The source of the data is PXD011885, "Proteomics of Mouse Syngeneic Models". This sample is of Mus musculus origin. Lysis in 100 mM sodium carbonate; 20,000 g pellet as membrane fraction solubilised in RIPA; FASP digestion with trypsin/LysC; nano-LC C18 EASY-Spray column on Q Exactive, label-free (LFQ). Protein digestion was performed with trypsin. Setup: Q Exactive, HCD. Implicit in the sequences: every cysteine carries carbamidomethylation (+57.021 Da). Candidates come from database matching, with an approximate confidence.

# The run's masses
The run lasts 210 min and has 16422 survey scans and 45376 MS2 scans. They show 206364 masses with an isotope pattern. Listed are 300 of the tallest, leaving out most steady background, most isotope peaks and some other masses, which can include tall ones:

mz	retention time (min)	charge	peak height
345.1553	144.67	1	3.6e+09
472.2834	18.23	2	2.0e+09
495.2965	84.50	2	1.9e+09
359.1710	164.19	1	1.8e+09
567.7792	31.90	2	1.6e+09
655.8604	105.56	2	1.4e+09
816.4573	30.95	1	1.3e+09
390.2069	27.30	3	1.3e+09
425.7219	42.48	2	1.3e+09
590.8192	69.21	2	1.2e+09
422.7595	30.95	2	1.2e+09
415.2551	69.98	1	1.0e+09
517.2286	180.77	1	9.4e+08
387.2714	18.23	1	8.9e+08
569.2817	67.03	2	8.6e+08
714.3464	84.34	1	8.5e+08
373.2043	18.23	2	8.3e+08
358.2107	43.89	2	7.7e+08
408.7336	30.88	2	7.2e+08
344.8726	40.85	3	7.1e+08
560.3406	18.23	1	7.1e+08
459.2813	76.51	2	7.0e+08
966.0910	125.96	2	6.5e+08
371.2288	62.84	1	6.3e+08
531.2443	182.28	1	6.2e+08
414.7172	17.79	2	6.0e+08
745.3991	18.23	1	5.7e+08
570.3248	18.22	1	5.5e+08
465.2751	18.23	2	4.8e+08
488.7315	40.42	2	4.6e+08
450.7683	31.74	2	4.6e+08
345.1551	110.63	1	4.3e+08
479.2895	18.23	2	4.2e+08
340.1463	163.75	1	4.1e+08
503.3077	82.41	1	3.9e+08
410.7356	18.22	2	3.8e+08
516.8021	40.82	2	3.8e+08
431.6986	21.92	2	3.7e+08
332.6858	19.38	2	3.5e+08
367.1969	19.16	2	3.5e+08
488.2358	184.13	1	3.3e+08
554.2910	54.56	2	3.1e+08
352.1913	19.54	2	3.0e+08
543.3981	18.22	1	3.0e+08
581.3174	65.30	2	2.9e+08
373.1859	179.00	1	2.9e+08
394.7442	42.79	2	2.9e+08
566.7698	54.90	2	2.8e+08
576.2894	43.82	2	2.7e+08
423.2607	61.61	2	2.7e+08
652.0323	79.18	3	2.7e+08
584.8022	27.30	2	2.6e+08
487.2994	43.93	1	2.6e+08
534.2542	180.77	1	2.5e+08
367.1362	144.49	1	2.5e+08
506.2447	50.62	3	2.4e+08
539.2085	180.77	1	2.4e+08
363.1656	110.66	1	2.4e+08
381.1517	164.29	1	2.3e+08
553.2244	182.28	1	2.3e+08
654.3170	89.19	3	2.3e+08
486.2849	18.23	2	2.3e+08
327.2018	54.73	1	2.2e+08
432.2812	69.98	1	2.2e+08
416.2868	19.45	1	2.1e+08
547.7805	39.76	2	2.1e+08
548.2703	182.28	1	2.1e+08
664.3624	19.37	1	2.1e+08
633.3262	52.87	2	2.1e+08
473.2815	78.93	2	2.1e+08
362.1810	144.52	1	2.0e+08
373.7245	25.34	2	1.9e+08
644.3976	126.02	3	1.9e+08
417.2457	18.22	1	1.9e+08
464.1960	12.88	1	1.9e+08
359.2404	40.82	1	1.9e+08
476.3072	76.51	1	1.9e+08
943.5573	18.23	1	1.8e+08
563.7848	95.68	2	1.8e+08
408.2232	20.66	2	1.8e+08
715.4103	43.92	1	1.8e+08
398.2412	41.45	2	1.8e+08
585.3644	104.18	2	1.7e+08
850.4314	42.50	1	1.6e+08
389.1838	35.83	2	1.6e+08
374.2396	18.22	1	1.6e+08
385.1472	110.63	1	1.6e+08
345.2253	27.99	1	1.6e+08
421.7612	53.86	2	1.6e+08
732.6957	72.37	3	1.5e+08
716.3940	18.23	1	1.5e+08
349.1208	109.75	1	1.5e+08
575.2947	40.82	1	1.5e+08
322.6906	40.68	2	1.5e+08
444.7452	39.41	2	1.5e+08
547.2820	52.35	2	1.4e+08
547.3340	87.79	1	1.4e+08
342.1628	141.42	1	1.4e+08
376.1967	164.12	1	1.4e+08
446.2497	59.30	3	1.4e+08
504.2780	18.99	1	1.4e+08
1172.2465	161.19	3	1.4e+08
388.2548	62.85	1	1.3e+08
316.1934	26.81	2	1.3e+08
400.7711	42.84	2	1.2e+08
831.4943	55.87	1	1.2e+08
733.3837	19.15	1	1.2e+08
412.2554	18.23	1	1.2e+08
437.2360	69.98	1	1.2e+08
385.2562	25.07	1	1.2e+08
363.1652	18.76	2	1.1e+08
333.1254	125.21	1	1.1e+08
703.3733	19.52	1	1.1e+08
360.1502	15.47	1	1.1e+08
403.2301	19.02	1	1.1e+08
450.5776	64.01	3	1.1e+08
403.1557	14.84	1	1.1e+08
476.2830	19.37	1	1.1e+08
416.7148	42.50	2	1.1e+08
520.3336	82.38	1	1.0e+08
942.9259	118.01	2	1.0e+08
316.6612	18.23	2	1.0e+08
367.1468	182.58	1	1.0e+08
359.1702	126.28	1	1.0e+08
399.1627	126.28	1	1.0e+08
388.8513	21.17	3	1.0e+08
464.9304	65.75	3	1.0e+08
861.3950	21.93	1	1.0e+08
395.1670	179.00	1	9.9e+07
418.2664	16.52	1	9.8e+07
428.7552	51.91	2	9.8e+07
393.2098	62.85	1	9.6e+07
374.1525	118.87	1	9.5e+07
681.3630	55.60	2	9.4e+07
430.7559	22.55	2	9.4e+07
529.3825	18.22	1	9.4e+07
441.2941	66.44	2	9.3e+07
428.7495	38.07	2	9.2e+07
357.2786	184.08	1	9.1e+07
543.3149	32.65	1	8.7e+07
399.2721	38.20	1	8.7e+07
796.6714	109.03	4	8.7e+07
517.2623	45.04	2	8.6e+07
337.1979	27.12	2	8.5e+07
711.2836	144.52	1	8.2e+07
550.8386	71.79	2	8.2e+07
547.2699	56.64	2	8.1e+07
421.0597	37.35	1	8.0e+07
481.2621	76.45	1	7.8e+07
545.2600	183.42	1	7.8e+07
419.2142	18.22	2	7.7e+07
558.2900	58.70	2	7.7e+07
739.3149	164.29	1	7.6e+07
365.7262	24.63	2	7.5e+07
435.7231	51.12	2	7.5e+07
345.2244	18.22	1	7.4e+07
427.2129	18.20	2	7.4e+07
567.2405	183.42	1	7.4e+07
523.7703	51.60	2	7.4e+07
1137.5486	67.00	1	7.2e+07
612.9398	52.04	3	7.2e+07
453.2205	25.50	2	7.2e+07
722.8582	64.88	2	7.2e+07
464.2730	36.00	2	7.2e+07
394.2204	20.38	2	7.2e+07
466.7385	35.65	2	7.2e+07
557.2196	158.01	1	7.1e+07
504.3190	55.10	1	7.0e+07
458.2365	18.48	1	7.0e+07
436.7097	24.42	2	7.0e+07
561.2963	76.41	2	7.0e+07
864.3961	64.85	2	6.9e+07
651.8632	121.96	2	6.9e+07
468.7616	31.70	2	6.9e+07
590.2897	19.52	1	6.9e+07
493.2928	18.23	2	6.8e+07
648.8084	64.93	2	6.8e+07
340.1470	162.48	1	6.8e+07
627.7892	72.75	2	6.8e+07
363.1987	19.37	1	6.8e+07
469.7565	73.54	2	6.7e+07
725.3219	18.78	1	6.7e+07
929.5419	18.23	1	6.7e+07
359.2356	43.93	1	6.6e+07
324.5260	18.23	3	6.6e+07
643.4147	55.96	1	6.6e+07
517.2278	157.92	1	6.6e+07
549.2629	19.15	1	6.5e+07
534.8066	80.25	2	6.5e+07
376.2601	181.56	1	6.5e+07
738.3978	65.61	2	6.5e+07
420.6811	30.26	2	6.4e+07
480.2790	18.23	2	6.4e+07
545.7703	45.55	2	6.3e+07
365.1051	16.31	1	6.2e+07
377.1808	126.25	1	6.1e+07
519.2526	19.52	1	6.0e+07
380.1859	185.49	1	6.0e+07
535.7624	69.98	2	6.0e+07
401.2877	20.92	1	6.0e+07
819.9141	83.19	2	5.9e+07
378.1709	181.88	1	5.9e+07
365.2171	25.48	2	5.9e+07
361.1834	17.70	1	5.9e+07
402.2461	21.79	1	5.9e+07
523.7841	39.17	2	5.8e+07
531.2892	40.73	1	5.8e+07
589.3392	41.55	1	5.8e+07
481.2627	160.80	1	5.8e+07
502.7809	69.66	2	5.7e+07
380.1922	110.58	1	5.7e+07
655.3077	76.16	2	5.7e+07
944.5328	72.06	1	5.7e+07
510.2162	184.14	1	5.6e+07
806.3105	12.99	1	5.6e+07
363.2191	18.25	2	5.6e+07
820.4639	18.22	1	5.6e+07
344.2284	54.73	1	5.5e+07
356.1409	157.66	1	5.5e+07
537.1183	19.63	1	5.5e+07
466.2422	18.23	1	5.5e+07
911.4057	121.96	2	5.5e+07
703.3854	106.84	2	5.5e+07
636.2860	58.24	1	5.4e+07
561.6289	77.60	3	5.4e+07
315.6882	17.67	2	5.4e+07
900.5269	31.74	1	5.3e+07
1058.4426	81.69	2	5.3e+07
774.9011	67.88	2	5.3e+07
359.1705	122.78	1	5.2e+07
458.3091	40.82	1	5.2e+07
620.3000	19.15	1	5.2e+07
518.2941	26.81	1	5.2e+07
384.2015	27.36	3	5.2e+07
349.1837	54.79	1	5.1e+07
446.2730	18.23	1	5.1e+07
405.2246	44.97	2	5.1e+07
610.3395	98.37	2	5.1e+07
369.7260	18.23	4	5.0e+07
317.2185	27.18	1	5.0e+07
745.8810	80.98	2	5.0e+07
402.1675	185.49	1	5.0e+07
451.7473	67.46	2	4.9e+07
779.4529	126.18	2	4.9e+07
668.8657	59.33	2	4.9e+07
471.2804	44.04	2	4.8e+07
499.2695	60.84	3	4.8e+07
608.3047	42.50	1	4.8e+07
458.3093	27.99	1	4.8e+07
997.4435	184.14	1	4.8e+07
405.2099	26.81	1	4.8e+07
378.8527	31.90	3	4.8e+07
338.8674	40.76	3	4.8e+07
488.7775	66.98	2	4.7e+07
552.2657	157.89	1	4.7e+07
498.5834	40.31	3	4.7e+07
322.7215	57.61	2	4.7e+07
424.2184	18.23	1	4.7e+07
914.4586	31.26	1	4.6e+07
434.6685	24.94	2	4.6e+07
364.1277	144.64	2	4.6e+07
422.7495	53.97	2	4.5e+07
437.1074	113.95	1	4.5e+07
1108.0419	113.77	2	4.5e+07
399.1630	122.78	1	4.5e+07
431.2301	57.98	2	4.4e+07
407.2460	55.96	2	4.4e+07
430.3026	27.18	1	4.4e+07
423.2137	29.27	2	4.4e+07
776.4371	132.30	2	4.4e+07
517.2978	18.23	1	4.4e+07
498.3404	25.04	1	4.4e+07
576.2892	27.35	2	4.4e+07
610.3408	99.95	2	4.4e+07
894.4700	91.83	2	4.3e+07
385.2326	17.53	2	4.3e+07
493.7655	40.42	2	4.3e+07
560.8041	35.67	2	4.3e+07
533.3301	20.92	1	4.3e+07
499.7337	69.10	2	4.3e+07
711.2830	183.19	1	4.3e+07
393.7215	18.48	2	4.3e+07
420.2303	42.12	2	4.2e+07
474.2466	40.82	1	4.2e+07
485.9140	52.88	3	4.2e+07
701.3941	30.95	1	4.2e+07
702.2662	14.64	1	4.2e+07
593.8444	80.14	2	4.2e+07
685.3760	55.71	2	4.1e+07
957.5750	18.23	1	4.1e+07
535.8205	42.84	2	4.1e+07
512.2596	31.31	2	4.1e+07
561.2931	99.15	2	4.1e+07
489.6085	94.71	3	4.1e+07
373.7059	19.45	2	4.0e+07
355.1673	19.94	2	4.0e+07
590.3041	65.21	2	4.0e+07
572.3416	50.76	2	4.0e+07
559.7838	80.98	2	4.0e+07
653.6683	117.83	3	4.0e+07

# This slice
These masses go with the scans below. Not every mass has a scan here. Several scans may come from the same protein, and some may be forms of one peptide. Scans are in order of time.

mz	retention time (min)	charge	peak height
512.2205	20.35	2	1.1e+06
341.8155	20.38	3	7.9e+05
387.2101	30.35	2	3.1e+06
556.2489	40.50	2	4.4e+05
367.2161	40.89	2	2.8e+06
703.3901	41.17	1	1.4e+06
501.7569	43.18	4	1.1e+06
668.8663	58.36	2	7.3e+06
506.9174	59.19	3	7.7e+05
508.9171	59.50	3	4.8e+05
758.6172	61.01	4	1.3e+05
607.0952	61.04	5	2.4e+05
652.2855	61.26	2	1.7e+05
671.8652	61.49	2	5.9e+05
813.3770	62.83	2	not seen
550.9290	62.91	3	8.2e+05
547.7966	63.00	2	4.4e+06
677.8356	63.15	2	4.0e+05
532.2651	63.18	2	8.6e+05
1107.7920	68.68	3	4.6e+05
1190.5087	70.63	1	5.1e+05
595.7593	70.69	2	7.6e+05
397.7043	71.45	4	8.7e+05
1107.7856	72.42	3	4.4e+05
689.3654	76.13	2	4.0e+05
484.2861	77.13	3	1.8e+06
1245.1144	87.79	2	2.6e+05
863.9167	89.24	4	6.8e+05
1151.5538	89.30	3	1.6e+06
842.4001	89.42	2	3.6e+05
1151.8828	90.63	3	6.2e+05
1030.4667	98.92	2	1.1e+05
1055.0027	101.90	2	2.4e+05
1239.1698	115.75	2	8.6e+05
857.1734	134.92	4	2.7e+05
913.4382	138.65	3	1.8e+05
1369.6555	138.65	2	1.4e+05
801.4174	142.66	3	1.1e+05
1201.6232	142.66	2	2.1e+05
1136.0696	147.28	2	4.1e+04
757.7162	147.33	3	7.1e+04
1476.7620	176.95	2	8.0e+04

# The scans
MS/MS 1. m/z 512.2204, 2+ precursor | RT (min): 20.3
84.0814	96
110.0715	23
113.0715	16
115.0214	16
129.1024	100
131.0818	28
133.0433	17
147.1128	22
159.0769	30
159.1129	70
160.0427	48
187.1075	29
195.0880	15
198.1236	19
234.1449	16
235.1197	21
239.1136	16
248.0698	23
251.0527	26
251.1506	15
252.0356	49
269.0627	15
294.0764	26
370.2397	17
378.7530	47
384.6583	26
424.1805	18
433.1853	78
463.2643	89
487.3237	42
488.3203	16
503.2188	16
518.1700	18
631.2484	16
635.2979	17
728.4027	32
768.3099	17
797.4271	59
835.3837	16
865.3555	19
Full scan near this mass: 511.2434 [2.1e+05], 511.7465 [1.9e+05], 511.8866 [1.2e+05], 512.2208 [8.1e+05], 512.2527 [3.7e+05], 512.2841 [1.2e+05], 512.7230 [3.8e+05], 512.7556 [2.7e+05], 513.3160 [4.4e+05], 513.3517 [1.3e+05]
Peaks accounted for:
* 294.0764 = y2 +CD
* 518.1700 = y4 +HS
* 631.2484 = y5 +L
* 768.3099 = y6 +H
* 384.6583 = y6^2
* 865.3555 = y7 +P
* 433.1853 = y7^2
* 159.0769 = b2 +AS
* 424.1805 = y7-H2O^2
* 131.0818 = a2
* 503.2188 = precursor-H2O^2
* 110.0715 = H immonium
* 133.0433 = C(cam) immonium
What it could be:
1. ASPHLHSCD | 99%

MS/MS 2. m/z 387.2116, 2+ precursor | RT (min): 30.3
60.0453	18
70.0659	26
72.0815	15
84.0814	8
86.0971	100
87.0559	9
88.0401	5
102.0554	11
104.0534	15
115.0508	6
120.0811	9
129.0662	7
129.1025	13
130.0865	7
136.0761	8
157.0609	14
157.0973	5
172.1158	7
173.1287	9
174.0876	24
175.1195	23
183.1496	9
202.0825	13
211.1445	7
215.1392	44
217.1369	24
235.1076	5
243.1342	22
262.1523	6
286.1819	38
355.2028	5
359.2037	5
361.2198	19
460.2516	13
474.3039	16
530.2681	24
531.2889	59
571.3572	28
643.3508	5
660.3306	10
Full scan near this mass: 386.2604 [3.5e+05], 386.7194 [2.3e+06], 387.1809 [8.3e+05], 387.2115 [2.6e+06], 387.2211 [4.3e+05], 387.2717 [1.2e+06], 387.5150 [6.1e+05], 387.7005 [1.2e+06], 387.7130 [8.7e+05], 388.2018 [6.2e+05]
Peaks accounted for:
* 175.1195 = y1 +R
* 460.2516 = y4 +GVE
* 531.2889 = y5 +A
* 660.3306 = y6 +E
* 243.1342 = b2 +LE
* 215.1392 = a2
* 129.0662 = int(AG)
* 129.1025 = int(GV-CO)
* 157.0973 = int(GV)
* 72.0815 = V immonium
* 86.0971 = L/I immonium
* 102.0554 = E immonium
What it could be:
1. LEAGVER | 98%

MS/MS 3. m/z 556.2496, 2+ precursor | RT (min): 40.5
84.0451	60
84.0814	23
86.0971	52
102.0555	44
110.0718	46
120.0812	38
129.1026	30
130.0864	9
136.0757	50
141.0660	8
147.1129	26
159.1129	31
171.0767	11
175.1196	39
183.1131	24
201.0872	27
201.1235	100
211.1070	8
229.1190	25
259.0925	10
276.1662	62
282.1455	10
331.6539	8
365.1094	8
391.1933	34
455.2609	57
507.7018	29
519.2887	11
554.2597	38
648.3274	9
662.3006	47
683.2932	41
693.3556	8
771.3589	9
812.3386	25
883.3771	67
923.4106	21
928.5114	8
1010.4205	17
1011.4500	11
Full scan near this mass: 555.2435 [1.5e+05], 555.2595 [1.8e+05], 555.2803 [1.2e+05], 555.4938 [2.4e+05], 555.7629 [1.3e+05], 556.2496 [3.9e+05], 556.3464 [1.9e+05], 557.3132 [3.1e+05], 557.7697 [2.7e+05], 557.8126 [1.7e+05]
Peaks accounted for:
* 175.1196 = y1 +R
* 391.1933 = y3 +TD
* 554.2597 = y4 +Y
* 683.2932 = y5 +E
* 812.3386 = y6 +E
* 883.3771 = y7 +A
* 229.1190 = b2 +EV
* 211.1070 = b2-H2O
* 282.1455 = b3-H2O
* 102.0555 = a1
* 201.1235 = a2
* 201.0872 = int(AE)
* 259.0925 = int(EE)
* 84.0451 = E-H2O immonium
* 136.0757 = Y immonium
What it could be:
1. EVAEEYTDR | 99%

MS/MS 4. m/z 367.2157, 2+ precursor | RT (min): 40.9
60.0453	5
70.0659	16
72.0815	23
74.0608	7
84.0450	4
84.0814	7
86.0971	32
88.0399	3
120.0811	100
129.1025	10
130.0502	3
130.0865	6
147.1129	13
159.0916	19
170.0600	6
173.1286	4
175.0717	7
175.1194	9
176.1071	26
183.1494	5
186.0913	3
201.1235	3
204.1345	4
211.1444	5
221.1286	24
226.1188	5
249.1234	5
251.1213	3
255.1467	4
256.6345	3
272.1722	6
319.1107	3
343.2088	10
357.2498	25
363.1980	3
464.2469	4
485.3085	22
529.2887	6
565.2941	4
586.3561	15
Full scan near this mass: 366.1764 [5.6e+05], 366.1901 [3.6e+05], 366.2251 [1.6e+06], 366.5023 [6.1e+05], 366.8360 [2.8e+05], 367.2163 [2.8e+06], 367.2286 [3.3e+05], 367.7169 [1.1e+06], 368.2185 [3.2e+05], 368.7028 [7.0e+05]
Peaks accounted for:
* 147.1129 = y1 +K
* 357.2498 = y3 +PL
* 485.3085 = y5 +GA
* 586.3561 = y6 +T
* 249.1234 = b2 +FT
* 129.1025 = y1-H2O
* 130.0865 = y1-NH3
* 221.1286 = a2
* 183.1494 = int(PL-CO)
* 211.1444 = int(PL)
* 226.1188 = int(GAP)
* 70.0659 = P immonium
* 74.0608 = T immonium
* 84.0814 = K-NH3 immonium
* 86.0971 = L/I immonium
* 120.0811 = F immonium
What it could be:
1. FTGAPLK | 98%

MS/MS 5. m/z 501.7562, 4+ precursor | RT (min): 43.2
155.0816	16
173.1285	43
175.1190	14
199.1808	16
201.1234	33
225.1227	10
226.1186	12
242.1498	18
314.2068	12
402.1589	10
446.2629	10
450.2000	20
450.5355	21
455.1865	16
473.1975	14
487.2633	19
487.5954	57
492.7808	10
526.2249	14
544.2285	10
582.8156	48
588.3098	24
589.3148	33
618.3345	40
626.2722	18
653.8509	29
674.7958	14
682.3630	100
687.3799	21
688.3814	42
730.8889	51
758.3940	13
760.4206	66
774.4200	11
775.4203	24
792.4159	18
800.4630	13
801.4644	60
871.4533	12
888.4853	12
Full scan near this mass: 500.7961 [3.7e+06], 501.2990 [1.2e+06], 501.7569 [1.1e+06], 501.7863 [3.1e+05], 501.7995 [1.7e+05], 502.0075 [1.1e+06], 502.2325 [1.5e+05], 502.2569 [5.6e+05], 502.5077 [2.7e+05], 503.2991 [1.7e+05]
Peaks accounted for:
* 175.1190 = y1 +R
* 582.8156 = y10^2
* 618.3345 = y11^2 +A
* 653.8509 = y12^2 +A
* 682.3630 = y13^2 +G
* 730.8889 = y14^2 +P
* 487.5954 = y14^3
* 402.1589 = b5
* 473.1975 = b6 +A
* 455.1865 = b6-H2O
* 526.2249 = b7-H2O
* 226.1186 = int(APG)
What it could be:
1. TGGDAAAPGAAGTQAELPHRR | 90%

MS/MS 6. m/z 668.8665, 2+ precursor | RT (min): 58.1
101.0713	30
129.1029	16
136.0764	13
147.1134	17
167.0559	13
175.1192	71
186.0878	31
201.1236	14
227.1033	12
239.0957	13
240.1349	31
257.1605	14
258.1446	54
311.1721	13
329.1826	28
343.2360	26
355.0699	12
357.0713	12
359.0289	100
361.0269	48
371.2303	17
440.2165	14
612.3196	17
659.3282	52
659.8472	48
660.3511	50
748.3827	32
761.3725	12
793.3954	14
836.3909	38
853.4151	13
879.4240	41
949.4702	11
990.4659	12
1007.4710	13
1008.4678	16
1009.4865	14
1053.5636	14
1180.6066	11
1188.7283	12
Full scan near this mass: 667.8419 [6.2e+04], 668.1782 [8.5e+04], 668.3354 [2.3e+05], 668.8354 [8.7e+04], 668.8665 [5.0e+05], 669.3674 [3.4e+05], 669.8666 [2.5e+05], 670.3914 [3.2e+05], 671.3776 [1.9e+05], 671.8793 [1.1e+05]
Peaks accounted for:
* 175.1192 = y1 +R
* 1180.6066 = y10
* 258.1446 = b3 +VGT
* 371.2303 = b4 +L
* 836.3909 = b8
* 949.4702 = b9 +L
* 240.1349 = b3-H2O
* 129.1029 = a2
* 659.8472 = precursor-H2O^2
* 660.3511 = precursor-NH3^2
What it could be:
1. VGTLSFCALGRR | 90%

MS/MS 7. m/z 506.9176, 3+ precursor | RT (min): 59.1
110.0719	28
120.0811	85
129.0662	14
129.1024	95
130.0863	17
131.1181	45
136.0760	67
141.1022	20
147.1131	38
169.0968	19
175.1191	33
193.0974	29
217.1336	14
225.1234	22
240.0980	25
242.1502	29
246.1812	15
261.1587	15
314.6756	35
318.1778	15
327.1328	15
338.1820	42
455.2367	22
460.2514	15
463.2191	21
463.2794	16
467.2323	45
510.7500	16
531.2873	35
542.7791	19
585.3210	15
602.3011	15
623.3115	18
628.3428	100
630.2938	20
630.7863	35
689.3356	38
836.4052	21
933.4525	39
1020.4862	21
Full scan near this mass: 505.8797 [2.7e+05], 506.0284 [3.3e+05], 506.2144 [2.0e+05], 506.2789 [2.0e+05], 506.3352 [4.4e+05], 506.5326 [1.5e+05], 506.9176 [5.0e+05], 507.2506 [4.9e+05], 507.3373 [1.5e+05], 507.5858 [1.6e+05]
Peaks accounted for:
* 147.1131 = y1 +K
* 261.1587 = y2 +N
* 318.1778 = y3 +G
* 455.2367 = y4 +H
* 602.3011 = y5 +F
* 689.3356 = y6 +S
* 836.4052 = y7 +F
* 933.4525 = y8 +P
* 467.2323 = y8^2
* 1020.4862 = y9 +S
* 510.7500 = y9^2
* 242.1502 = b2 +LQ
* 129.1024 = y1-H2O
* 130.0863 = y1-NH3
* 630.2938 = y11-H2O^2
* 630.7863 = y11-NH3^2
* 225.1234 = b2-NH3
* 110.0719 = H immonium
* 120.0811 = F immonium
What it could be:
1. LQQESPFSFHGNK | 99%

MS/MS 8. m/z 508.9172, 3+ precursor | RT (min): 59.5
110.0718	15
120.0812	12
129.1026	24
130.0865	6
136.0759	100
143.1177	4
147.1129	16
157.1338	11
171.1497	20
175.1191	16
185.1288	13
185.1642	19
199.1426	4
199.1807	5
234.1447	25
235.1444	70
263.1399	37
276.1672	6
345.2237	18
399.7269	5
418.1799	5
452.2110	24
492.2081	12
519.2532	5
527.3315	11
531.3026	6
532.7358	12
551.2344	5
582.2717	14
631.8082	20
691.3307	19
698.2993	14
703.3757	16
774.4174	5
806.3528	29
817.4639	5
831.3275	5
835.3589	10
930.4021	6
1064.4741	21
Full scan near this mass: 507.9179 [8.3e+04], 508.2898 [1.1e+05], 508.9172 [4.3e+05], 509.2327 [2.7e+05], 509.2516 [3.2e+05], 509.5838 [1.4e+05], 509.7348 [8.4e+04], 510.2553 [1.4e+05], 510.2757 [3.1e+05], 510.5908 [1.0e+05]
Peaks accounted for:
* 147.1129 = y1 +K
* 234.1447 = y2 +S
* 551.2344 = y5 +SDD
* 698.2993 = y6 +F
* 835.3589 = y7 +H
* 418.1799 = y7^2
* 1064.4741 = y10 +GTA
* 532.7358 = y10^2
* 582.2717 = y11^2 +V
* 631.8082 = y12^2 +V
* 263.1399 = b2 +VY
* 129.1026 = y1-H2O
* 130.0865 = y1-NH3
* 235.1444 = a2
* 171.1497 = int(VV-CO)
* 199.1426 = int(VV)
* 110.0718 = H immonium
* 120.0812 = F immonium
* 136.0759 = Y immonium
What it could be:
1. VYVVGTAHFSDDSK | 99%

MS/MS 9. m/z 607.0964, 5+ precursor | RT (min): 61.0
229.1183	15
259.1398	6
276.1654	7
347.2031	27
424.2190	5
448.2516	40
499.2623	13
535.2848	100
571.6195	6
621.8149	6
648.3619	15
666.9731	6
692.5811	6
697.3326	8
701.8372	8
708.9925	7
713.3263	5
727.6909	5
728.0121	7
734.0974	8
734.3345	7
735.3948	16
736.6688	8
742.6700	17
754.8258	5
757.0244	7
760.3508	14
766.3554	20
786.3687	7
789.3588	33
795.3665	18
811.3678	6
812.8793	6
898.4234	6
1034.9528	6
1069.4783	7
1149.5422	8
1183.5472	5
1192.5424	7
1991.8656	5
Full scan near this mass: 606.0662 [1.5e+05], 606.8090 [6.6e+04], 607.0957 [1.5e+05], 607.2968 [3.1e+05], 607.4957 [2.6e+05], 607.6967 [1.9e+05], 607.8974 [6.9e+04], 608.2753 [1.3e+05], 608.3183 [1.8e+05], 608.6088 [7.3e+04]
Peaks accounted for:
* 276.1654 = y2 +TR
* 347.2031 = y3 +A
* 448.2516 = y4 +T
* 535.2848 = y5 +S
* 648.3619 = y6 +I
* 735.3948 = y7 +S
* 812.8793 = y15^2
* 229.1183 = b2 +VE
* 708.9925 = b18^3
* 742.6700 = b19^3 +T
* 766.3554 = b20^3 +A
* 1192.5424 = b21^2 +S
* 795.3665 = b21^3
* 259.1398 = y2-NH3
* 760.3508 = y14-H2O^2
* 1183.5472 = b21-H2O^2
* 499.2623 = int(VNRE)
What it could be:
1. VETVNREPLTMHSDREDDTASISTATR | 90%

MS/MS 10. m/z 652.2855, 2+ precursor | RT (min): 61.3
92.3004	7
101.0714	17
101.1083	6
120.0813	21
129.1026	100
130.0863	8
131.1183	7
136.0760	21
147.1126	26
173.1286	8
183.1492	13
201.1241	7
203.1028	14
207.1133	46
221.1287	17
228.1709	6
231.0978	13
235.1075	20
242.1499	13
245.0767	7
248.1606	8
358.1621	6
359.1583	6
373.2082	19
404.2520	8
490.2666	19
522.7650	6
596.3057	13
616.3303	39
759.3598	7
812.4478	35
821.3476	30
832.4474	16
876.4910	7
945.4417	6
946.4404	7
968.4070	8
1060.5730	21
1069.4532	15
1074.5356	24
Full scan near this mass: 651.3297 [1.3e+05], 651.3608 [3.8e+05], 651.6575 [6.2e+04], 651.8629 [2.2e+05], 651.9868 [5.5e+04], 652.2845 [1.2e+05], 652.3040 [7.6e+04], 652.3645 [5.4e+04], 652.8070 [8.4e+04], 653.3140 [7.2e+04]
Peaks accounted for:
* 147.1126 = y1 +K
* 373.2082 = y3 +PE
* 821.3476 = y7
* 968.4070 = y8 +F
* 1069.4532 = y9 +T
* 235.1075 = b2 +SF
* 129.1026 = y1-H2O
* 130.0863 = y1-NH3
* 207.1133 = a2
* 101.1083 = K immonium
* 120.0813 = F immonium
What it could be:
1. SFTFSCSNPEK | 99%

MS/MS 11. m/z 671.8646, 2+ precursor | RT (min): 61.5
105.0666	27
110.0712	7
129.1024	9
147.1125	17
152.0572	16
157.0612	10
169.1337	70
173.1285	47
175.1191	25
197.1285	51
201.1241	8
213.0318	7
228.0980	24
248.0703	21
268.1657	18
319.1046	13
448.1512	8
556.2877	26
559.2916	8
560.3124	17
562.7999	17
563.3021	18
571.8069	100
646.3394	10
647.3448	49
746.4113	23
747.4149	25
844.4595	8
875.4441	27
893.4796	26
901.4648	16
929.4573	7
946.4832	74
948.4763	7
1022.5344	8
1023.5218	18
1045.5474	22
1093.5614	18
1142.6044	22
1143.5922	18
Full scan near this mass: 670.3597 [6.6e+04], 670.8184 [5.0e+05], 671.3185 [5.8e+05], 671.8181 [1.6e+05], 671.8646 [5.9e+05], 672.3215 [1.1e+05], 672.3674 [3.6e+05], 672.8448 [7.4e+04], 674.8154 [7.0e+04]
Peaks accounted for:
* 147.1125 = y1 +K
* 646.3394 = y5
* 875.4441 = y7 +TQ
* 946.4832 = y8 +A
* 1045.5474 = y9 +V
* 1142.6044 = y10 +P
* 571.8069 = y10^2
* 201.1241 = b2 +SL
* 129.1024 = y1-H2O
* 929.4573 = y8-NH3
* 562.7999 = y10-H2O^2
* 173.1285 = a2
* 268.1657 = int(PVA)
* 563.3021 = y10-H2O^2 13C
What it could be:
1. SLPVATQEQLEK | 99%
Likely co-fragmented peptide: SCAEFVSGSQLR, 2+, precursor 670.82. Ions: y1 175.1191, b2 248.0703, b3 319.1046, b4 448.1512, y5 560.3124, y6 647.3448, y7 746.4113, y8 893.4796, y10 1093.5614

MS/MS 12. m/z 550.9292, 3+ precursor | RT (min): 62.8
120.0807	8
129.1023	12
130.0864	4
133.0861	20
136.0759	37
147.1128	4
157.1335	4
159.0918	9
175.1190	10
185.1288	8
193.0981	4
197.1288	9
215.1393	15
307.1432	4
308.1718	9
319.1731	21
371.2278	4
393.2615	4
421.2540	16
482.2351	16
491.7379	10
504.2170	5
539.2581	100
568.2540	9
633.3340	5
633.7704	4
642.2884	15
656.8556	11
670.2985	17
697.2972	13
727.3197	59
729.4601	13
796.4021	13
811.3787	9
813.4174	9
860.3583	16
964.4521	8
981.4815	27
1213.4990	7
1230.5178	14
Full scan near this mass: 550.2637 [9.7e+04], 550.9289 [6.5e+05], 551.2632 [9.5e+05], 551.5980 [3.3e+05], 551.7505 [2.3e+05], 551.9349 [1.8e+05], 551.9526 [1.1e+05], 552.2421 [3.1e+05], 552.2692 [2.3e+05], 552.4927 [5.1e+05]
Peaks accounted for:
* 175.1190 = y1 +R
* 319.1731 = y3 +GS
* 482.2351 = y4 +Y
* 539.2581 = y5 +G
* 670.2985 = y6 +M
* 727.3197 = y7 +G
* 1230.5178 = y11
* 185.1288 = b2 +IA
* 421.2540 = b4 +VH
* 633.3340 = b6 +PD
* 796.4021 = b7 +Y
* 981.4815 = b9 +QG
* 1213.4990 = y11-NH3
* 964.4521 = b9-NH3
* 157.1335 = a2
* 393.2615 = a4
* 308.1718 = int(AVH)
* 136.0759 = Y immonium
What it could be:
1. IAVHPDYQGMGYGSR | 99%

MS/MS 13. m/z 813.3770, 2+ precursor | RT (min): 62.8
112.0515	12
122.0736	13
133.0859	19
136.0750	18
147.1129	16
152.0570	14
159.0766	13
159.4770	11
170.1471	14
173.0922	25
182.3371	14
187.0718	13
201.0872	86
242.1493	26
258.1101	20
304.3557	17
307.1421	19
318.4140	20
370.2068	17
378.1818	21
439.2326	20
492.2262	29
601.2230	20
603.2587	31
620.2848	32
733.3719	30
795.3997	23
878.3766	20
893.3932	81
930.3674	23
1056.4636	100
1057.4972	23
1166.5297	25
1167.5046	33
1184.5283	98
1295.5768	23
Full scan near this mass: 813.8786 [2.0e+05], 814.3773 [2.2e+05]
Peaks accounted for:
* 147.1129 = y1 +K
* 307.1421 = y2 +C
* 378.1818 = y3 +A
* 492.2262 = y4 +N
* 620.2848 = y5 +Q
* 733.3719 = y6 +I
* 1056.4636 = y8 +YC
* 1184.5283 = y9 +Q
* 201.0872 = b2 +AE
* 893.3932 = b7
* 603.2587 = y5-NH3
* 1167.5046 = y9-NH3
* 173.0922 = a2
* 242.1493 = int(LQ)
* 370.2068 = int(LQQ)
* 136.0750 = Y immonium
What it could be:
1. AELQQYCIQNACK | 99%

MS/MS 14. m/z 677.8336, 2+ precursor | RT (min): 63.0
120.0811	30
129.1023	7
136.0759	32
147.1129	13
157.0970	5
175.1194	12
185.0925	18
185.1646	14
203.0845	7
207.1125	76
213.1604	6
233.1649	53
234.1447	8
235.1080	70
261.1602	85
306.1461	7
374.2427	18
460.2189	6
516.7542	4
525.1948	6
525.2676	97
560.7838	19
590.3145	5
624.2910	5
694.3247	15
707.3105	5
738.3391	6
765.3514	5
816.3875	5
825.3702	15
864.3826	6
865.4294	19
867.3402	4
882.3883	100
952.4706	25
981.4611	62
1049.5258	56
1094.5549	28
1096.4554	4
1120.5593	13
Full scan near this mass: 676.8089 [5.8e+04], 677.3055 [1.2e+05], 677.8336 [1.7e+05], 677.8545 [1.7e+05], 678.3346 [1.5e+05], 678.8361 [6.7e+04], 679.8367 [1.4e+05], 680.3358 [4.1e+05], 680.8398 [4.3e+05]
Peaks accounted for:
* 147.1129 = y1 +K
* 234.1447 = y2 +S
* 590.3145 = y5 +QEV
* 865.4294 = y7 +FQ
* 952.4706 = y8 +S
* 1049.5258 = y9 +P
* 525.2676 = y9^2
* 1120.5593 = y10 +A
* 560.7838 = y10^2
* 235.1080 = b2 +AY
* 306.1461 = b3 +A
* 765.3514 = b7
* 129.1023 = y1-H2O
* 516.7542 = y9-NH3^2
* 207.1125 = a2
* 157.0970 = int(PS-CO)
* 185.0925 = int(PS)
* 460.2189 = int(PSFQ)
* 120.0811 = F immonium
* 136.0759 = Y immonium
What it could be:
1. AYAPSFQQEVSK | 90%
Likely co-fragmented peptide: LFIVGSNSSSSTR, 2+, precursor 677.85. Ions: y1 175.1194, b2 261.1602, b3 374.2427, y6 624.2910, y7 738.3391, y8 825.3702, y9 882.3883, y10 981.4611

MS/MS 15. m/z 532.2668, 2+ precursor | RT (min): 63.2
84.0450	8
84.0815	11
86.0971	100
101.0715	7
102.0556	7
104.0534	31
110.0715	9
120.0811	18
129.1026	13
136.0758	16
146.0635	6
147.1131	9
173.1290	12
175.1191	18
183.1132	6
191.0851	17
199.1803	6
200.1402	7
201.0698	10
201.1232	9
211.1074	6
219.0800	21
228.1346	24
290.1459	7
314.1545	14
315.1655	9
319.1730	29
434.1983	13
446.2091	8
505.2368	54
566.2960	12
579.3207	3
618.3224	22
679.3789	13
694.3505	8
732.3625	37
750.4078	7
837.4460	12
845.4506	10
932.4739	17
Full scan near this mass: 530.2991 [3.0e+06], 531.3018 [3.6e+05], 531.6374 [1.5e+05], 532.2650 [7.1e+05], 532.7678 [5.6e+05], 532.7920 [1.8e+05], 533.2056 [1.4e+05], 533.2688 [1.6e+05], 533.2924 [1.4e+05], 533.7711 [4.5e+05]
Peaks accounted for:
* 175.1191 = y1 +R
* 319.1730 = y3 +GS
* 434.1983 = y4 +D
* 505.2368 = y5 +A
* 618.3224 = y6 +I
* 732.3625 = y7 +N
* 845.4506 = y8 +L
* 932.4739 = y9 +S
* 219.0800 = b2 +MS
* 446.2091 = b4 +LN
* 201.0698 = b2-H2O
* 314.1545 = b3-H2O
* 191.0851 = a2
* 173.1290 = int(SL-CO)
* 183.1132 = int(SL-H2O)
* 200.1402 = int(LN-CO)
* 201.1232 = int(SL)
* 228.1346 = int(LN)
* 315.1655 = int(SLN)
* 86.0971 = L/I immonium
* 104.0534 = M immonium
What it could be:
1. MSLNIADGSR | 99%

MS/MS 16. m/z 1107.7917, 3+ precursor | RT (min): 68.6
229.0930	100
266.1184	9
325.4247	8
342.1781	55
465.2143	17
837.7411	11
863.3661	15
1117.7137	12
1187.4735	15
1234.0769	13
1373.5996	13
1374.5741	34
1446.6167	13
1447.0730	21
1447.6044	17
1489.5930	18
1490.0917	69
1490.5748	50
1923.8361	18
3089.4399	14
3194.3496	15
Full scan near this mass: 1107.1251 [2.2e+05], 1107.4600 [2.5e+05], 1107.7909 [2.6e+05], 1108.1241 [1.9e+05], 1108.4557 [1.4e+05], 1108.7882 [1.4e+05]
Peaks accounted for:
* 465.2143 = y4
* 1373.5996 = y13
* 1489.5930 = y29^2
* 229.0930 = b2 +NN
* 342.1781 = b3 +L
* 1490.0917 = y29^2 13C
What it could be:
1. NNLSGSSSSNGANCMNGYMGGSHLAEEQGTCK at M+2 | 40%
2. NNLSGSSSSNGANCMN[+0.9840]GYMGGSHLAEEQGTCK at M+1 | 10%
3. NNLSGSSSSN[+0.9840]GANCMNGYMGGSHLAEEQGTCK at M+1 | 5%
The extra dalton could be deamidation or an isotope peak.

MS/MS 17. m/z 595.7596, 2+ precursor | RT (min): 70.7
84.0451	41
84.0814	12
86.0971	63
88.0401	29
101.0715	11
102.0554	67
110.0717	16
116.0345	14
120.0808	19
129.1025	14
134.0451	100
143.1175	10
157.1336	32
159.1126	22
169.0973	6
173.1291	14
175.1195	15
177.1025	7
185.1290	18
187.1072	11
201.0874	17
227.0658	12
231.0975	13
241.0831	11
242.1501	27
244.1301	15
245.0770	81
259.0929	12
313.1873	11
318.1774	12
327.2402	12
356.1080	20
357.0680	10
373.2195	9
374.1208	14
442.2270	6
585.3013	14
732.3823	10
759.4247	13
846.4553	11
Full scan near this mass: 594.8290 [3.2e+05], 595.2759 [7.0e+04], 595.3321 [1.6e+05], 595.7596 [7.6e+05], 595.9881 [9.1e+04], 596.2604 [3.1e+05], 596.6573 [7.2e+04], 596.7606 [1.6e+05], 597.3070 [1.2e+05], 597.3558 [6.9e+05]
Peaks accounted for:
* 134.0451 = y1 +D
* 185.1290 = b2 +AL
* 242.1501 = b3 +G
* 116.0345 = y1-H2O
* 245.0770 = y2-H2O
* 374.1208 = y3-H2O
* 157.1336 = a2
* 201.0874 = int(AE)
* 231.0975 = int(EE-CO)
* 241.0831 = int(EE-H2O)
* 259.0929 = int(EE)
* 84.0451 = E-H2O immonium
* 86.0971 = L/I immonium
* 88.0401 = D immonium
* 102.0554 = E immonium
What it could be:
1. ALGLAEEDEED | 90%

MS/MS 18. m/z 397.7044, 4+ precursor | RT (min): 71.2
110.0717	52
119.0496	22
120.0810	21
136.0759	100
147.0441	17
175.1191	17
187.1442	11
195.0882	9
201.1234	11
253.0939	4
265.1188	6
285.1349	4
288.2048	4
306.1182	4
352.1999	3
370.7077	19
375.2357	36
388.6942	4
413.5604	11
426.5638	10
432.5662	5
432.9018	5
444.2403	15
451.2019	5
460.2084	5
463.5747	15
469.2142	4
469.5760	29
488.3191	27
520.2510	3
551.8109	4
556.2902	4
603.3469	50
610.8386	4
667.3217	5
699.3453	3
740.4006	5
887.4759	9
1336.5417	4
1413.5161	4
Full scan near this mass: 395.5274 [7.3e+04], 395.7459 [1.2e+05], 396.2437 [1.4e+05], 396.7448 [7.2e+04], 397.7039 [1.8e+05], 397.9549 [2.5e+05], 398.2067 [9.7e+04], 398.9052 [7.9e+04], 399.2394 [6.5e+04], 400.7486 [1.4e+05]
Peaks accounted for:
* 175.1191 = y1 +R
* 288.2048 = y2 +L
* 375.2357 = y3 +S
* 488.3191 = y4 +I
* 603.3469 = y5 +D
* 740.4006 = y6 +H
* 370.7077 = y6^2
* 887.4759 = y7 +F
* 444.2403 = y7^2
* 413.5604 = y10^3 +HTI
* 432.5662 = y11^3 +G
* 265.1188 = a2
* 195.0882 = int(GH)
* 201.1234 = int(IS)
* 253.0939 = int(HD)
* 285.1349 = int(FH)
* 352.1999 = int(HTI)
* 110.0717 = H immonium
* 120.0810 = F immonium
* 136.0759 = Y immonium
* 432.9018 = y11^3 13C
What it could be:
1. YEGHTIFHDISLR | 99%

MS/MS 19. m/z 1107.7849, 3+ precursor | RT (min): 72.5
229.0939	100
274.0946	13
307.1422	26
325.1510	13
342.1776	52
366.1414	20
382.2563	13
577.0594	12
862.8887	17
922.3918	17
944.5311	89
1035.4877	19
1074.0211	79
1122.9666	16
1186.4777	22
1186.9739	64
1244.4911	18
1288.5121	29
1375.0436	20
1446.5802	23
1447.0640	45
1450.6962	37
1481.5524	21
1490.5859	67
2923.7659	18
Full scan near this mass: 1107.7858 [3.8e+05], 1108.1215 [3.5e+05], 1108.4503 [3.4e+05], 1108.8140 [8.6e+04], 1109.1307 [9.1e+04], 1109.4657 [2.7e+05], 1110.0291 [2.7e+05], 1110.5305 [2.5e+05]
Peaks accounted for:
* 307.1422 = y2 +CK
* 922.3918 = y8
* 1035.4877 = y9 +L
* 862.8887 = y16^2
* 1186.4777 = y22^2
* 1446.5802 = y28^2
* 229.0939 = b2 +NN
* 342.1776 = b3 +L
* 1481.5524 = y29-NH3^2
* 325.1510 = b3-NH3
* 1186.9739 = y22^2 13C
What it could be:
1. NNLSGSSSSN[+0.9840]GANCMNGYMGGSHLAEEQGTCK at M+1 | 60%
2. NNLSGSSSSNGANCMN[+0.9840]GYMGGSHLAEEQGTCK at M+1 | 25%
3. NNLSGSSSSNGAN[+0.9840]CMNGYMGGSHLAEEQGTCK at M+1 | 5%

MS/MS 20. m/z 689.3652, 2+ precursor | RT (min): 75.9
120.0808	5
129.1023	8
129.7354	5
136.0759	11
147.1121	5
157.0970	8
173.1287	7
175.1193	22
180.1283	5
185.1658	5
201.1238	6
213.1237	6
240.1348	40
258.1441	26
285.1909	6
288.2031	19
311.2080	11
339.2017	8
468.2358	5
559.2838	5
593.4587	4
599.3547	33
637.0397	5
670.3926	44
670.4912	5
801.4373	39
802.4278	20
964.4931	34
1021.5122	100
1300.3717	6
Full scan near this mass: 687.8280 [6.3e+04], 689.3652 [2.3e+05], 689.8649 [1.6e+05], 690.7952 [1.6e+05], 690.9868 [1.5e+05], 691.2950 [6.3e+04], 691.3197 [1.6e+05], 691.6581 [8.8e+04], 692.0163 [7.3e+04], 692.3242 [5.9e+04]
Peaks accounted for:
* 175.1193 = y1 +R
* 599.3547 = y5
* 670.3926 = y6 +A
* 801.4373 = y7 +M
* 964.4931 = y8 +Y
* 1021.5122 = y9 +G
* 157.0970 = b2 +VG
* 258.1441 = b3 +T
* 240.1348 = b3-H2O
* 339.2017 = b4-H2O
* 559.2838 = b6-H2O
* 129.1023 = a2
* 173.1287 = int(TV-CO)
* 201.1238 = int(TV)
* 136.0759 = Y immonium
What it could be:
1. VGTVGYMAPEVVR | 99%

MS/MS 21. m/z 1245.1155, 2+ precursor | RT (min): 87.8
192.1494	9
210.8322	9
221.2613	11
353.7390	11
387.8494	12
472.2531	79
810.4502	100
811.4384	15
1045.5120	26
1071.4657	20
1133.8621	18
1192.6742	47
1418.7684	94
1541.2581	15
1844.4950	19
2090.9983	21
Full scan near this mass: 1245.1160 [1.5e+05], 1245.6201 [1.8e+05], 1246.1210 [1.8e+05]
Peaks accounted for:
* 472.2531 = y4
* 810.4502 = y7 +PLQ
* 1192.6742 = y11
* 1418.7684 = y13 +PE
* 1045.5120 = y20^2
* 1071.4657 = b11
What it could be:
1. ALSQPEDGSGEPEPLTAPLQPEAR | 60%

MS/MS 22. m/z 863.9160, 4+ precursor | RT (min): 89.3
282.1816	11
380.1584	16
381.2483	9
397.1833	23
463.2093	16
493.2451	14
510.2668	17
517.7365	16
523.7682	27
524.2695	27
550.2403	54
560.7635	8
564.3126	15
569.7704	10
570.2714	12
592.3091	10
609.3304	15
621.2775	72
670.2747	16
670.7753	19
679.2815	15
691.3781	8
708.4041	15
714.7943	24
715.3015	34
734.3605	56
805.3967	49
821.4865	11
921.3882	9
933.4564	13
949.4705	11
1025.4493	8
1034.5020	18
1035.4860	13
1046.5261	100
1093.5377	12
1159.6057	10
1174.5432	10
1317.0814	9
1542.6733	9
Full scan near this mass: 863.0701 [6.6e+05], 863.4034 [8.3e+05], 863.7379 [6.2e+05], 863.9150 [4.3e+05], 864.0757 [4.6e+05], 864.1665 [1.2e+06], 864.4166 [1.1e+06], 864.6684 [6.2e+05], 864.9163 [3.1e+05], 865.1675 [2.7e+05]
Peaks accounted for:
* 463.2093 = y3 +CQR
* 550.2403 = y4 +S
* 621.2775 = y5 +A
* 734.3605 = y6 +L
* 805.3967 = y7 +A
* 933.4564 = y8 +Q
* 1034.5020 = y9 +T
* 397.1833 = b4
* 510.2668 = b5 +I
* 609.3304 = b6 +V
* 708.4041 = b7 +V
* 821.4865 = b8 +I
* 1174.5432 = b22^2
* 380.1584 = b4-NH3
* 493.2451 = b5-NH3
* 592.3091 = b6-NH3
* 691.3781 = b7-NH3
* 282.1816 = int(PAI)
* 381.2483 = int(PAIV)
What it could be:
1. NNPAIVVIGNNGQINYDHQNDGATQALASCQR | 90%

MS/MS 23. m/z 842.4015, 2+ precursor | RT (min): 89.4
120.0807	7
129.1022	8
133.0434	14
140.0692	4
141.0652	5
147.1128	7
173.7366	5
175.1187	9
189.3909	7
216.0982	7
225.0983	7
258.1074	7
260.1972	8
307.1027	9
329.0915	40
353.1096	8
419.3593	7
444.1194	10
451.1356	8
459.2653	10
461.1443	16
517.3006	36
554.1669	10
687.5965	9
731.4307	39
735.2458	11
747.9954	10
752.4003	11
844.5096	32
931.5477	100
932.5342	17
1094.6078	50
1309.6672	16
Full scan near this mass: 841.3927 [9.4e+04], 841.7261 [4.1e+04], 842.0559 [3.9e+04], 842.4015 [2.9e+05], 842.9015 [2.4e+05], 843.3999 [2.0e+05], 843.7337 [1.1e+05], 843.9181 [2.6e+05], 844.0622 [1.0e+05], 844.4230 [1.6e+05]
Peaks accounted for:
* 147.1128 = y1 +K
* 260.1972 = y2 +L
* 517.3006 = y4 +EQ
* 731.4307 = y6 +TI
* 844.5096 = y7 +L
* 931.5477 = y8 +S
* 1094.6078 = y9 +Y
* 129.1022 = y1-H2O
* 329.0915 = b3-H2O
* 444.1194 = b4-H2O
* 735.2458 = b6-H2O
* 258.1074 = int(EQ)
* 461.1443 = int(GCDQ)
* 133.0434 = C(cam) immonium
What it could be:
1. EGCDQYSLTIEQLK | 99%

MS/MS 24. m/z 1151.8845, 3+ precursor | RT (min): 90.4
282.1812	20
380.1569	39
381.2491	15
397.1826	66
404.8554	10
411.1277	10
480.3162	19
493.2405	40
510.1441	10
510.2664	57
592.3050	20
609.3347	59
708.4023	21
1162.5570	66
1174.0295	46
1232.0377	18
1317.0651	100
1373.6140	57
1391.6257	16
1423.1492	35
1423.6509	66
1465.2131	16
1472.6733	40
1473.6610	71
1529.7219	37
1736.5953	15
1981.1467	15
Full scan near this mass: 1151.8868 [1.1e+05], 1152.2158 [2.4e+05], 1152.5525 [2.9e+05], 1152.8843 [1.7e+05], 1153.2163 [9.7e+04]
Against scan 22, the neutral mass is about 1.00 Da heavier. Recurring here: scan 22's b4, b5, b6 and b7.
Peaks accounted for:
* 1162.5570 = y11
* 1391.6257 = y13 +ND
* 1174.0295 = y21^2
* 1317.0651 = y24^2 +GNN[+0.9840]
* 1373.6140 = y25^2 +I
* 1423.1492 = y26^2 +V
* 1472.6733 = y27^2 +V
* 397.1826 = b4
* 510.2664 = b5 +I
* 609.3347 = b6 +V
* 708.4023 = b7 +V
* 380.1569 = b4-NH3
* 493.2405 = b5-NH3
* 592.3050 = b6-NH3
* 282.1812 = int(PAI)
* 381.2491 = int(PAIV)
* 480.3162 = int(PAIVV)
* 1423.6509 = y26^2 13C
What it could be:
1. NNPAIVVIGNN[+0.9840]GQINYDHQNDGATQALASCQR | 80%
2. NNPAIVVIGN[+0.9840]NGQINYDHQNDGATQALASCQR | 5%
The peaks do not settle the modification site.

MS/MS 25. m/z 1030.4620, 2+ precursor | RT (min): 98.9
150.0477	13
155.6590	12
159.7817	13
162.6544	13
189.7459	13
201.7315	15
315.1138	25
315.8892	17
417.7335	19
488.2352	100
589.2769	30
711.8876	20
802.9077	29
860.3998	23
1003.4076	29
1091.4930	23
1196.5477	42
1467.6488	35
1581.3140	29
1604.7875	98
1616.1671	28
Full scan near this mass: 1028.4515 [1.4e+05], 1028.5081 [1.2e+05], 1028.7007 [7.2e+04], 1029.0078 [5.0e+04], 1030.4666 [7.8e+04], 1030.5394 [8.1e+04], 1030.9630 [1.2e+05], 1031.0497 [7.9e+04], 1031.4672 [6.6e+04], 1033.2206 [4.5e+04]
Peaks accounted for:
* 488.2352 = y4
* 589.2769 = y5 +T
* 1196.5477 = y10
* 1467.6488 = y13 +DGV
* 1091.4930 = y9-H2O
* 315.1138 = b3-H2O
What it could be:
1. CTAFLDGVSEYEVTPDEK | 60%

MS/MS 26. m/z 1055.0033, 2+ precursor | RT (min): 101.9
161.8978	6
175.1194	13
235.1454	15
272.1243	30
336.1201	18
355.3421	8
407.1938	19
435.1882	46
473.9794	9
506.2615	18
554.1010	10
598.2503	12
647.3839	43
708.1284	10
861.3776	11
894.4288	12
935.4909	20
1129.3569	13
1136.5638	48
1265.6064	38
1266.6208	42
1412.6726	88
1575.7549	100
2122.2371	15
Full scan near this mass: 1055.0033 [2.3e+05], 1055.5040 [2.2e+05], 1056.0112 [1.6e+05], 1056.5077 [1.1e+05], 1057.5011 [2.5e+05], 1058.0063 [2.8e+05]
Peaks accounted for:
* 175.1194 = y1 +R
* 647.3839 = y5
* 935.4909 = y8 +SSN
* 1136.5638 = y10 +NS
* 1265.6064 = y11 +E
* 1412.6726 = y12 +F
* 1575.7549 = y13 +Y
* 272.1243 = b3 +VGD
* 435.1882 = b4 +Y
* 407.1938 = a4
* 336.1201 = int(GDY)
* 1266.6208 = y11 13C
What it could be:
1. VGDYVYFENSSSNPYLVR | 99%

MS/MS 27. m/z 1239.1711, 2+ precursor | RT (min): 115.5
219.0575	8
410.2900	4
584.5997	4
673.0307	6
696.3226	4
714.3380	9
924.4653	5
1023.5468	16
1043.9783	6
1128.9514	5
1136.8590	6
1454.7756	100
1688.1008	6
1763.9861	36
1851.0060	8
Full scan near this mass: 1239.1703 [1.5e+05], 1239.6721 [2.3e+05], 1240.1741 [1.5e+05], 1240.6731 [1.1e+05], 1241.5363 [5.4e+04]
Peaks accounted for:
* 1454.7756 = y14
* 1763.9861 = y17 +PLV
* 1851.0060 = y18 +S
* 714.3380 = b8
* 924.4653 = b10 +PL
* 1023.5468 = b11 +V
* 696.3226 = b8-H2O
What it could be:
1. GIEGAQASPLVPGAGEIINTDNIIK | 60%

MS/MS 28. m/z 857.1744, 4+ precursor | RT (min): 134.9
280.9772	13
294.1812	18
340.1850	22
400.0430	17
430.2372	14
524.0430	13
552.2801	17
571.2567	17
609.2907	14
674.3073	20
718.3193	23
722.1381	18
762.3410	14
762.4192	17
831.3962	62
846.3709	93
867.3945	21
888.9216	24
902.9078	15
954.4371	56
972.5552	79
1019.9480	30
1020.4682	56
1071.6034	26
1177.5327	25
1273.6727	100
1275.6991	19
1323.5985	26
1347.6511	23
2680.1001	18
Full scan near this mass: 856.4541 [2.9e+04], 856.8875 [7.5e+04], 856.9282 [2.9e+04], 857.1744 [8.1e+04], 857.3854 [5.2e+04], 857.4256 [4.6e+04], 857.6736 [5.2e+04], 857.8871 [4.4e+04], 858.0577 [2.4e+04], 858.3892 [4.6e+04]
Peaks accounted for:
* 294.1812 = y2 +FK
* 831.3962 = y15^2
* 888.9216 = y16^2 +D
* 954.4371 = y17^2 +M
* 1019.9480 = y18^2 +M
* 1177.5327 = y21^2 +SDI
* 552.2801 = b5
* 762.4192 = b7 +PL
* 430.2372 = b8^2 +P
* 972.5552 = b9 +L
* 1071.6034 = b10 +V
* 1273.6727 = b12 +SD
* 1323.5985 = y24-NH3^2
* 340.1850 = int(PLE)
What it could be:
1. DVTVHPLPLVSDIMMDPLEASGLCTSSHQFK at M+1 | 90%

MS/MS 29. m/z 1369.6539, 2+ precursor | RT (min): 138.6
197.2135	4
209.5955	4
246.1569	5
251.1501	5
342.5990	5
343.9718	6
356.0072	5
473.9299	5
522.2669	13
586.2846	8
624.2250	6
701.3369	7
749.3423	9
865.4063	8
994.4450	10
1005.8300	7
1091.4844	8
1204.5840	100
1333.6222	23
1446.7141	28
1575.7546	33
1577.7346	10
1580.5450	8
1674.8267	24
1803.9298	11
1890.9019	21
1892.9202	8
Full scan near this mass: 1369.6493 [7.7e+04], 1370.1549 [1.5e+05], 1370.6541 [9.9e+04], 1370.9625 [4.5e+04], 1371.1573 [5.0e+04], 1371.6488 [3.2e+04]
Peaks accounted for:
* 246.1569 = y2 +AR
* 522.2669 = y4 +FE
* 865.4063 = y7 +VED
* 994.4450 = y8 +E
* 1204.5840 = y10 +PI
* 1333.6222 = y11 +E
* 1446.7141 = y12 +L
* 1575.7546 = y13 +E
* 1674.8267 = y14 +V
* 1890.9019 = y16 +SE
* 701.3369 = b6
What it could be:
1. LEETLDFSEVELEPIEVEDFEAR | 99%

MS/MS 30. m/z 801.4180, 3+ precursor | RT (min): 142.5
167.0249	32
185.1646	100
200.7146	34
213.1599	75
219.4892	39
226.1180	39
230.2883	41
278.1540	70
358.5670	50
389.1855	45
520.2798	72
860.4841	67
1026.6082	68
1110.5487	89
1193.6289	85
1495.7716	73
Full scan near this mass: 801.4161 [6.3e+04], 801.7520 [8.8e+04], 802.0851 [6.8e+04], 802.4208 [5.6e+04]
Peaks accounted for:
* 278.1540 = y2 +MK
* 520.2798 = y4 +LE
* 860.4841 = y7 +NLL
* 1193.6289 = y10 +DAF
* 213.1599 = b2 +VL
* 1110.5487 = b11
* 389.1855 = y3-H2O
* 185.1646 = a2
* 226.1180 = int(PQ)
What it could be:
1. VLAGDPQNISDVDAFNLLLEMK | 90%

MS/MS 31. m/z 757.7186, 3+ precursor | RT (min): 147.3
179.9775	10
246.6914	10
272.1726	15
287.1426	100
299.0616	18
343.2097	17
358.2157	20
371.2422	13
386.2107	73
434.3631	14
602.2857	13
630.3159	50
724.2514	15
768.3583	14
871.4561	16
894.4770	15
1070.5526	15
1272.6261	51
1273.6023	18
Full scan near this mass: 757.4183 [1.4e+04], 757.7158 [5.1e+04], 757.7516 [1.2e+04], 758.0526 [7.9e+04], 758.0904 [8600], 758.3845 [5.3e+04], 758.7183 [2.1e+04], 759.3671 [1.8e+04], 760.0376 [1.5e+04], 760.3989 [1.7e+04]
Peaks accounted for:
* 272.1726 = y2 +PR
* 343.2097 = y3 +A
* 630.3159 = y6 +SAE
* 1070.5526 = y10
* 287.1426 = b2 +[+42.0106]-ML
* 386.2107 = b3 +V
* 871.4561 = b8
* 1272.6261 = b12
* 358.2157 = a3
What it could be:
1. [+42.0106]-MLVVGSELQSDAQQLSAEAPR | 90%

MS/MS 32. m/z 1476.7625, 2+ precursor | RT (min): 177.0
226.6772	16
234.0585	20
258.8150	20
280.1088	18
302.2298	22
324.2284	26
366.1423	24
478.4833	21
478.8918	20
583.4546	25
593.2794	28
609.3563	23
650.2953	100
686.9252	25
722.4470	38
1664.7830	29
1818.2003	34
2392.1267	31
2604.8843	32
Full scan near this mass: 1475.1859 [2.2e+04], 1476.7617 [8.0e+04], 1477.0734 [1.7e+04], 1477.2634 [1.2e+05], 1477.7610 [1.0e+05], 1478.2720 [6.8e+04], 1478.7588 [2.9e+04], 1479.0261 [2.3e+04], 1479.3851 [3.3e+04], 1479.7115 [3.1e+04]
Peaks accounted for:
* 593.2794 = y5
* 650.2953 = y6 +G
* 1664.7830 = y15
* 324.2284 = b3 +LPI
* 722.4470 = b7
What it could be:
1. LPIIDVAPLDIGAPDQEFGLDIGPACFV | 60%

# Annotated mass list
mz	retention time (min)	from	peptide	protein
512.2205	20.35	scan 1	ASPHLHSCD	Cers5
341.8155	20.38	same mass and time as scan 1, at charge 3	ASPHLHSCD	Cers5
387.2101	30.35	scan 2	LEAGVER	Gng10 (or a close relative)
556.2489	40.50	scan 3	EVAEEYTDR	Grk6
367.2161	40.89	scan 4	FTGAPLK	Mtx1
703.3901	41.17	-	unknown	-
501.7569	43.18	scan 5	TGGDAAAPGAAGTQAELPHRR	Lman1
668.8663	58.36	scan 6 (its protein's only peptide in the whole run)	VGTLSFCALGRR	Rnasel (rests on one peptide)
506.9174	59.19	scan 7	LQQESPFSFHGNK	Nup50
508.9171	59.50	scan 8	VYVVGTAHFSDDSK	Trabd
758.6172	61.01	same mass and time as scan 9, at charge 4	VETVNREPLTMHSDREDDTASISTATR	Kirrel1
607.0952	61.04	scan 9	VETVNREPLTMHSDREDDTASISTATR	Kirrel1
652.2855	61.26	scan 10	SFTFSCSNPEK	Cdcp1
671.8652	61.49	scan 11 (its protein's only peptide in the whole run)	SLPVATQEQLEK	Rnf145 (rests on one peptide)
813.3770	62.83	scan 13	AELQQYCIQNACK	Gng10
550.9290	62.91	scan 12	IAVHPDYQGMGYGSR	Nat10
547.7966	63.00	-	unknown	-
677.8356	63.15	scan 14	AYAPSFQQEVSK	Cdcp1
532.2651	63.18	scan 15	MSLNIADGSR	Amfr
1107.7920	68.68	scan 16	NNLSGSSSSNGANCMNGYMGGSHLAEEQGTCK at M+2 (only a guess)	Cers5, if the peptide is right
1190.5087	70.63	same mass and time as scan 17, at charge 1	ALGLAEEDEED	Mtx1
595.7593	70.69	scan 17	ALGLAEEDEED	Mtx1
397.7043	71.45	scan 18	YEGHTIFHDISLR	Mrps5
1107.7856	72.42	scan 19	NNLSGSSSSN[+0.9840]GANCMNGYMGGSHLAEEQGTCK at M+1 (uncertain)	Cers5
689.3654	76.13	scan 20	VGTVGYMAPEVVR	Grk6
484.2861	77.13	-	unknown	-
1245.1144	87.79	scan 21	ALSQPEDGSGEPEPLTAPLQPEAR (uncertain)	a variant or close relative of Amfr, if the peptide is right
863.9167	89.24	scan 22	NNPAIVVIGNNGQINYDHQNDGATQALASCQR	Lman1
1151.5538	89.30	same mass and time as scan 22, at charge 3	NNPAIVVIGNNGQINYDHQNDGATQALASCQR	Lman1
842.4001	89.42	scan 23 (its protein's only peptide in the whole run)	EGCDQYSLTIEQLK	Zdhhc6 (rests on one peptide)
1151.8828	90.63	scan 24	NNPAIVVIGNN[+0.9840]GQINYDHQNDGATQALASCQR (site uncertain)	Lman1
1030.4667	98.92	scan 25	CTAFLDGVSEYEVTPDEK (uncertain)	Grk6, if the peptide is right
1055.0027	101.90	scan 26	VGDYVYFENSSSNPYLVR	Mta2
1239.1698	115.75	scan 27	GIEGAQASPLVPGAGEIINTDNIIK (uncertain)	Abcd3, if the peptide is right
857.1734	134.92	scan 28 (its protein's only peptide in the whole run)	DVTVHPLPLVSDIMMDPLEASGLCTSSHQFK at M+1	Adgrf5 (rests on one peptide)
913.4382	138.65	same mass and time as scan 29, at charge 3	LEETLDFSEVELEPIEVEDFEAR	Amfr
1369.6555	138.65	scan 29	LEETLDFSEVELEPIEVEDFEAR	Amfr
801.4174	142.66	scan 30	VLAGDPQNISDVDAFNLLLEMK	Trabd
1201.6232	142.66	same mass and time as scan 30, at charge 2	VLAGDPQNISDVDAFNLLLEMK	Trabd
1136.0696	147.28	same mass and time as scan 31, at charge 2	[+42.0106]-MLVVGSELQSDAQQLSAEAPR	Tyms
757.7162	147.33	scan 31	[+42.0106]-MLVVGSELQSDAQQLSAEAPR	Tyms
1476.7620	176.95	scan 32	LPIIDVAPLDIGAPDQEFGLDIGPACFV (uncertain)	Col1a1, if the peptide is right

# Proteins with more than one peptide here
- Scans 1 and 19: 2 peptides of Ceramide synthase 5 (Cers5, Q9D6K9). These scans cover residues 366-397 and 406-414 of its 414 residues. Scan 16 may belong here too.
- Scans 2 and 13: 2 peptides of Guanine nucleotide-binding protein G(I)/G(S)/G(O) subunit gamma-10 (Gng10, Q9CXP8). These scans cover residues 19-25 and 33-45 of its 68 residues. 1 of the peptides could also come from a close relative.
- Scans 3 and 20: 2 peptides of G protein-coupled receptor kinase 6 (Grk6, O70293). These scans cover residues 346-358 and 403-411 of its 576 residues. Scan 25 may belong here too.
- Scans 4 and 17: 2 peptides of Metaxin-1 (Mtx1, P47802). These scans cover residues 32-38 and 307-317 of its 317 residues.
- Scans 5, 22 and 24: 2 peptides of Protein ERGIC-53 (Lman1, Q9D0F3). These scans cover residues 33-53 and 169-200 of its 517 residues.
- Scans 8 and 30: 2 peptides of TraB domain-containing protein (Trabd, Q99JY4). These scans cover residues 28-49 and 74-87 of its 376 residues.
- Scans 10 and 14: 2 peptides of CUB domain-containing protein 1 (Cdcp1, Q5U462). These scans cover residues 77-87 and 519-530 of its 833 residues.
- Scans 15 and 29: 2 peptides of E3 ubiquitin-protein ligase AMFR (Amfr, Q9R049). These scans cover residues 380-389 and 545-567 of its 643 residues. Scan 21 may belong here too.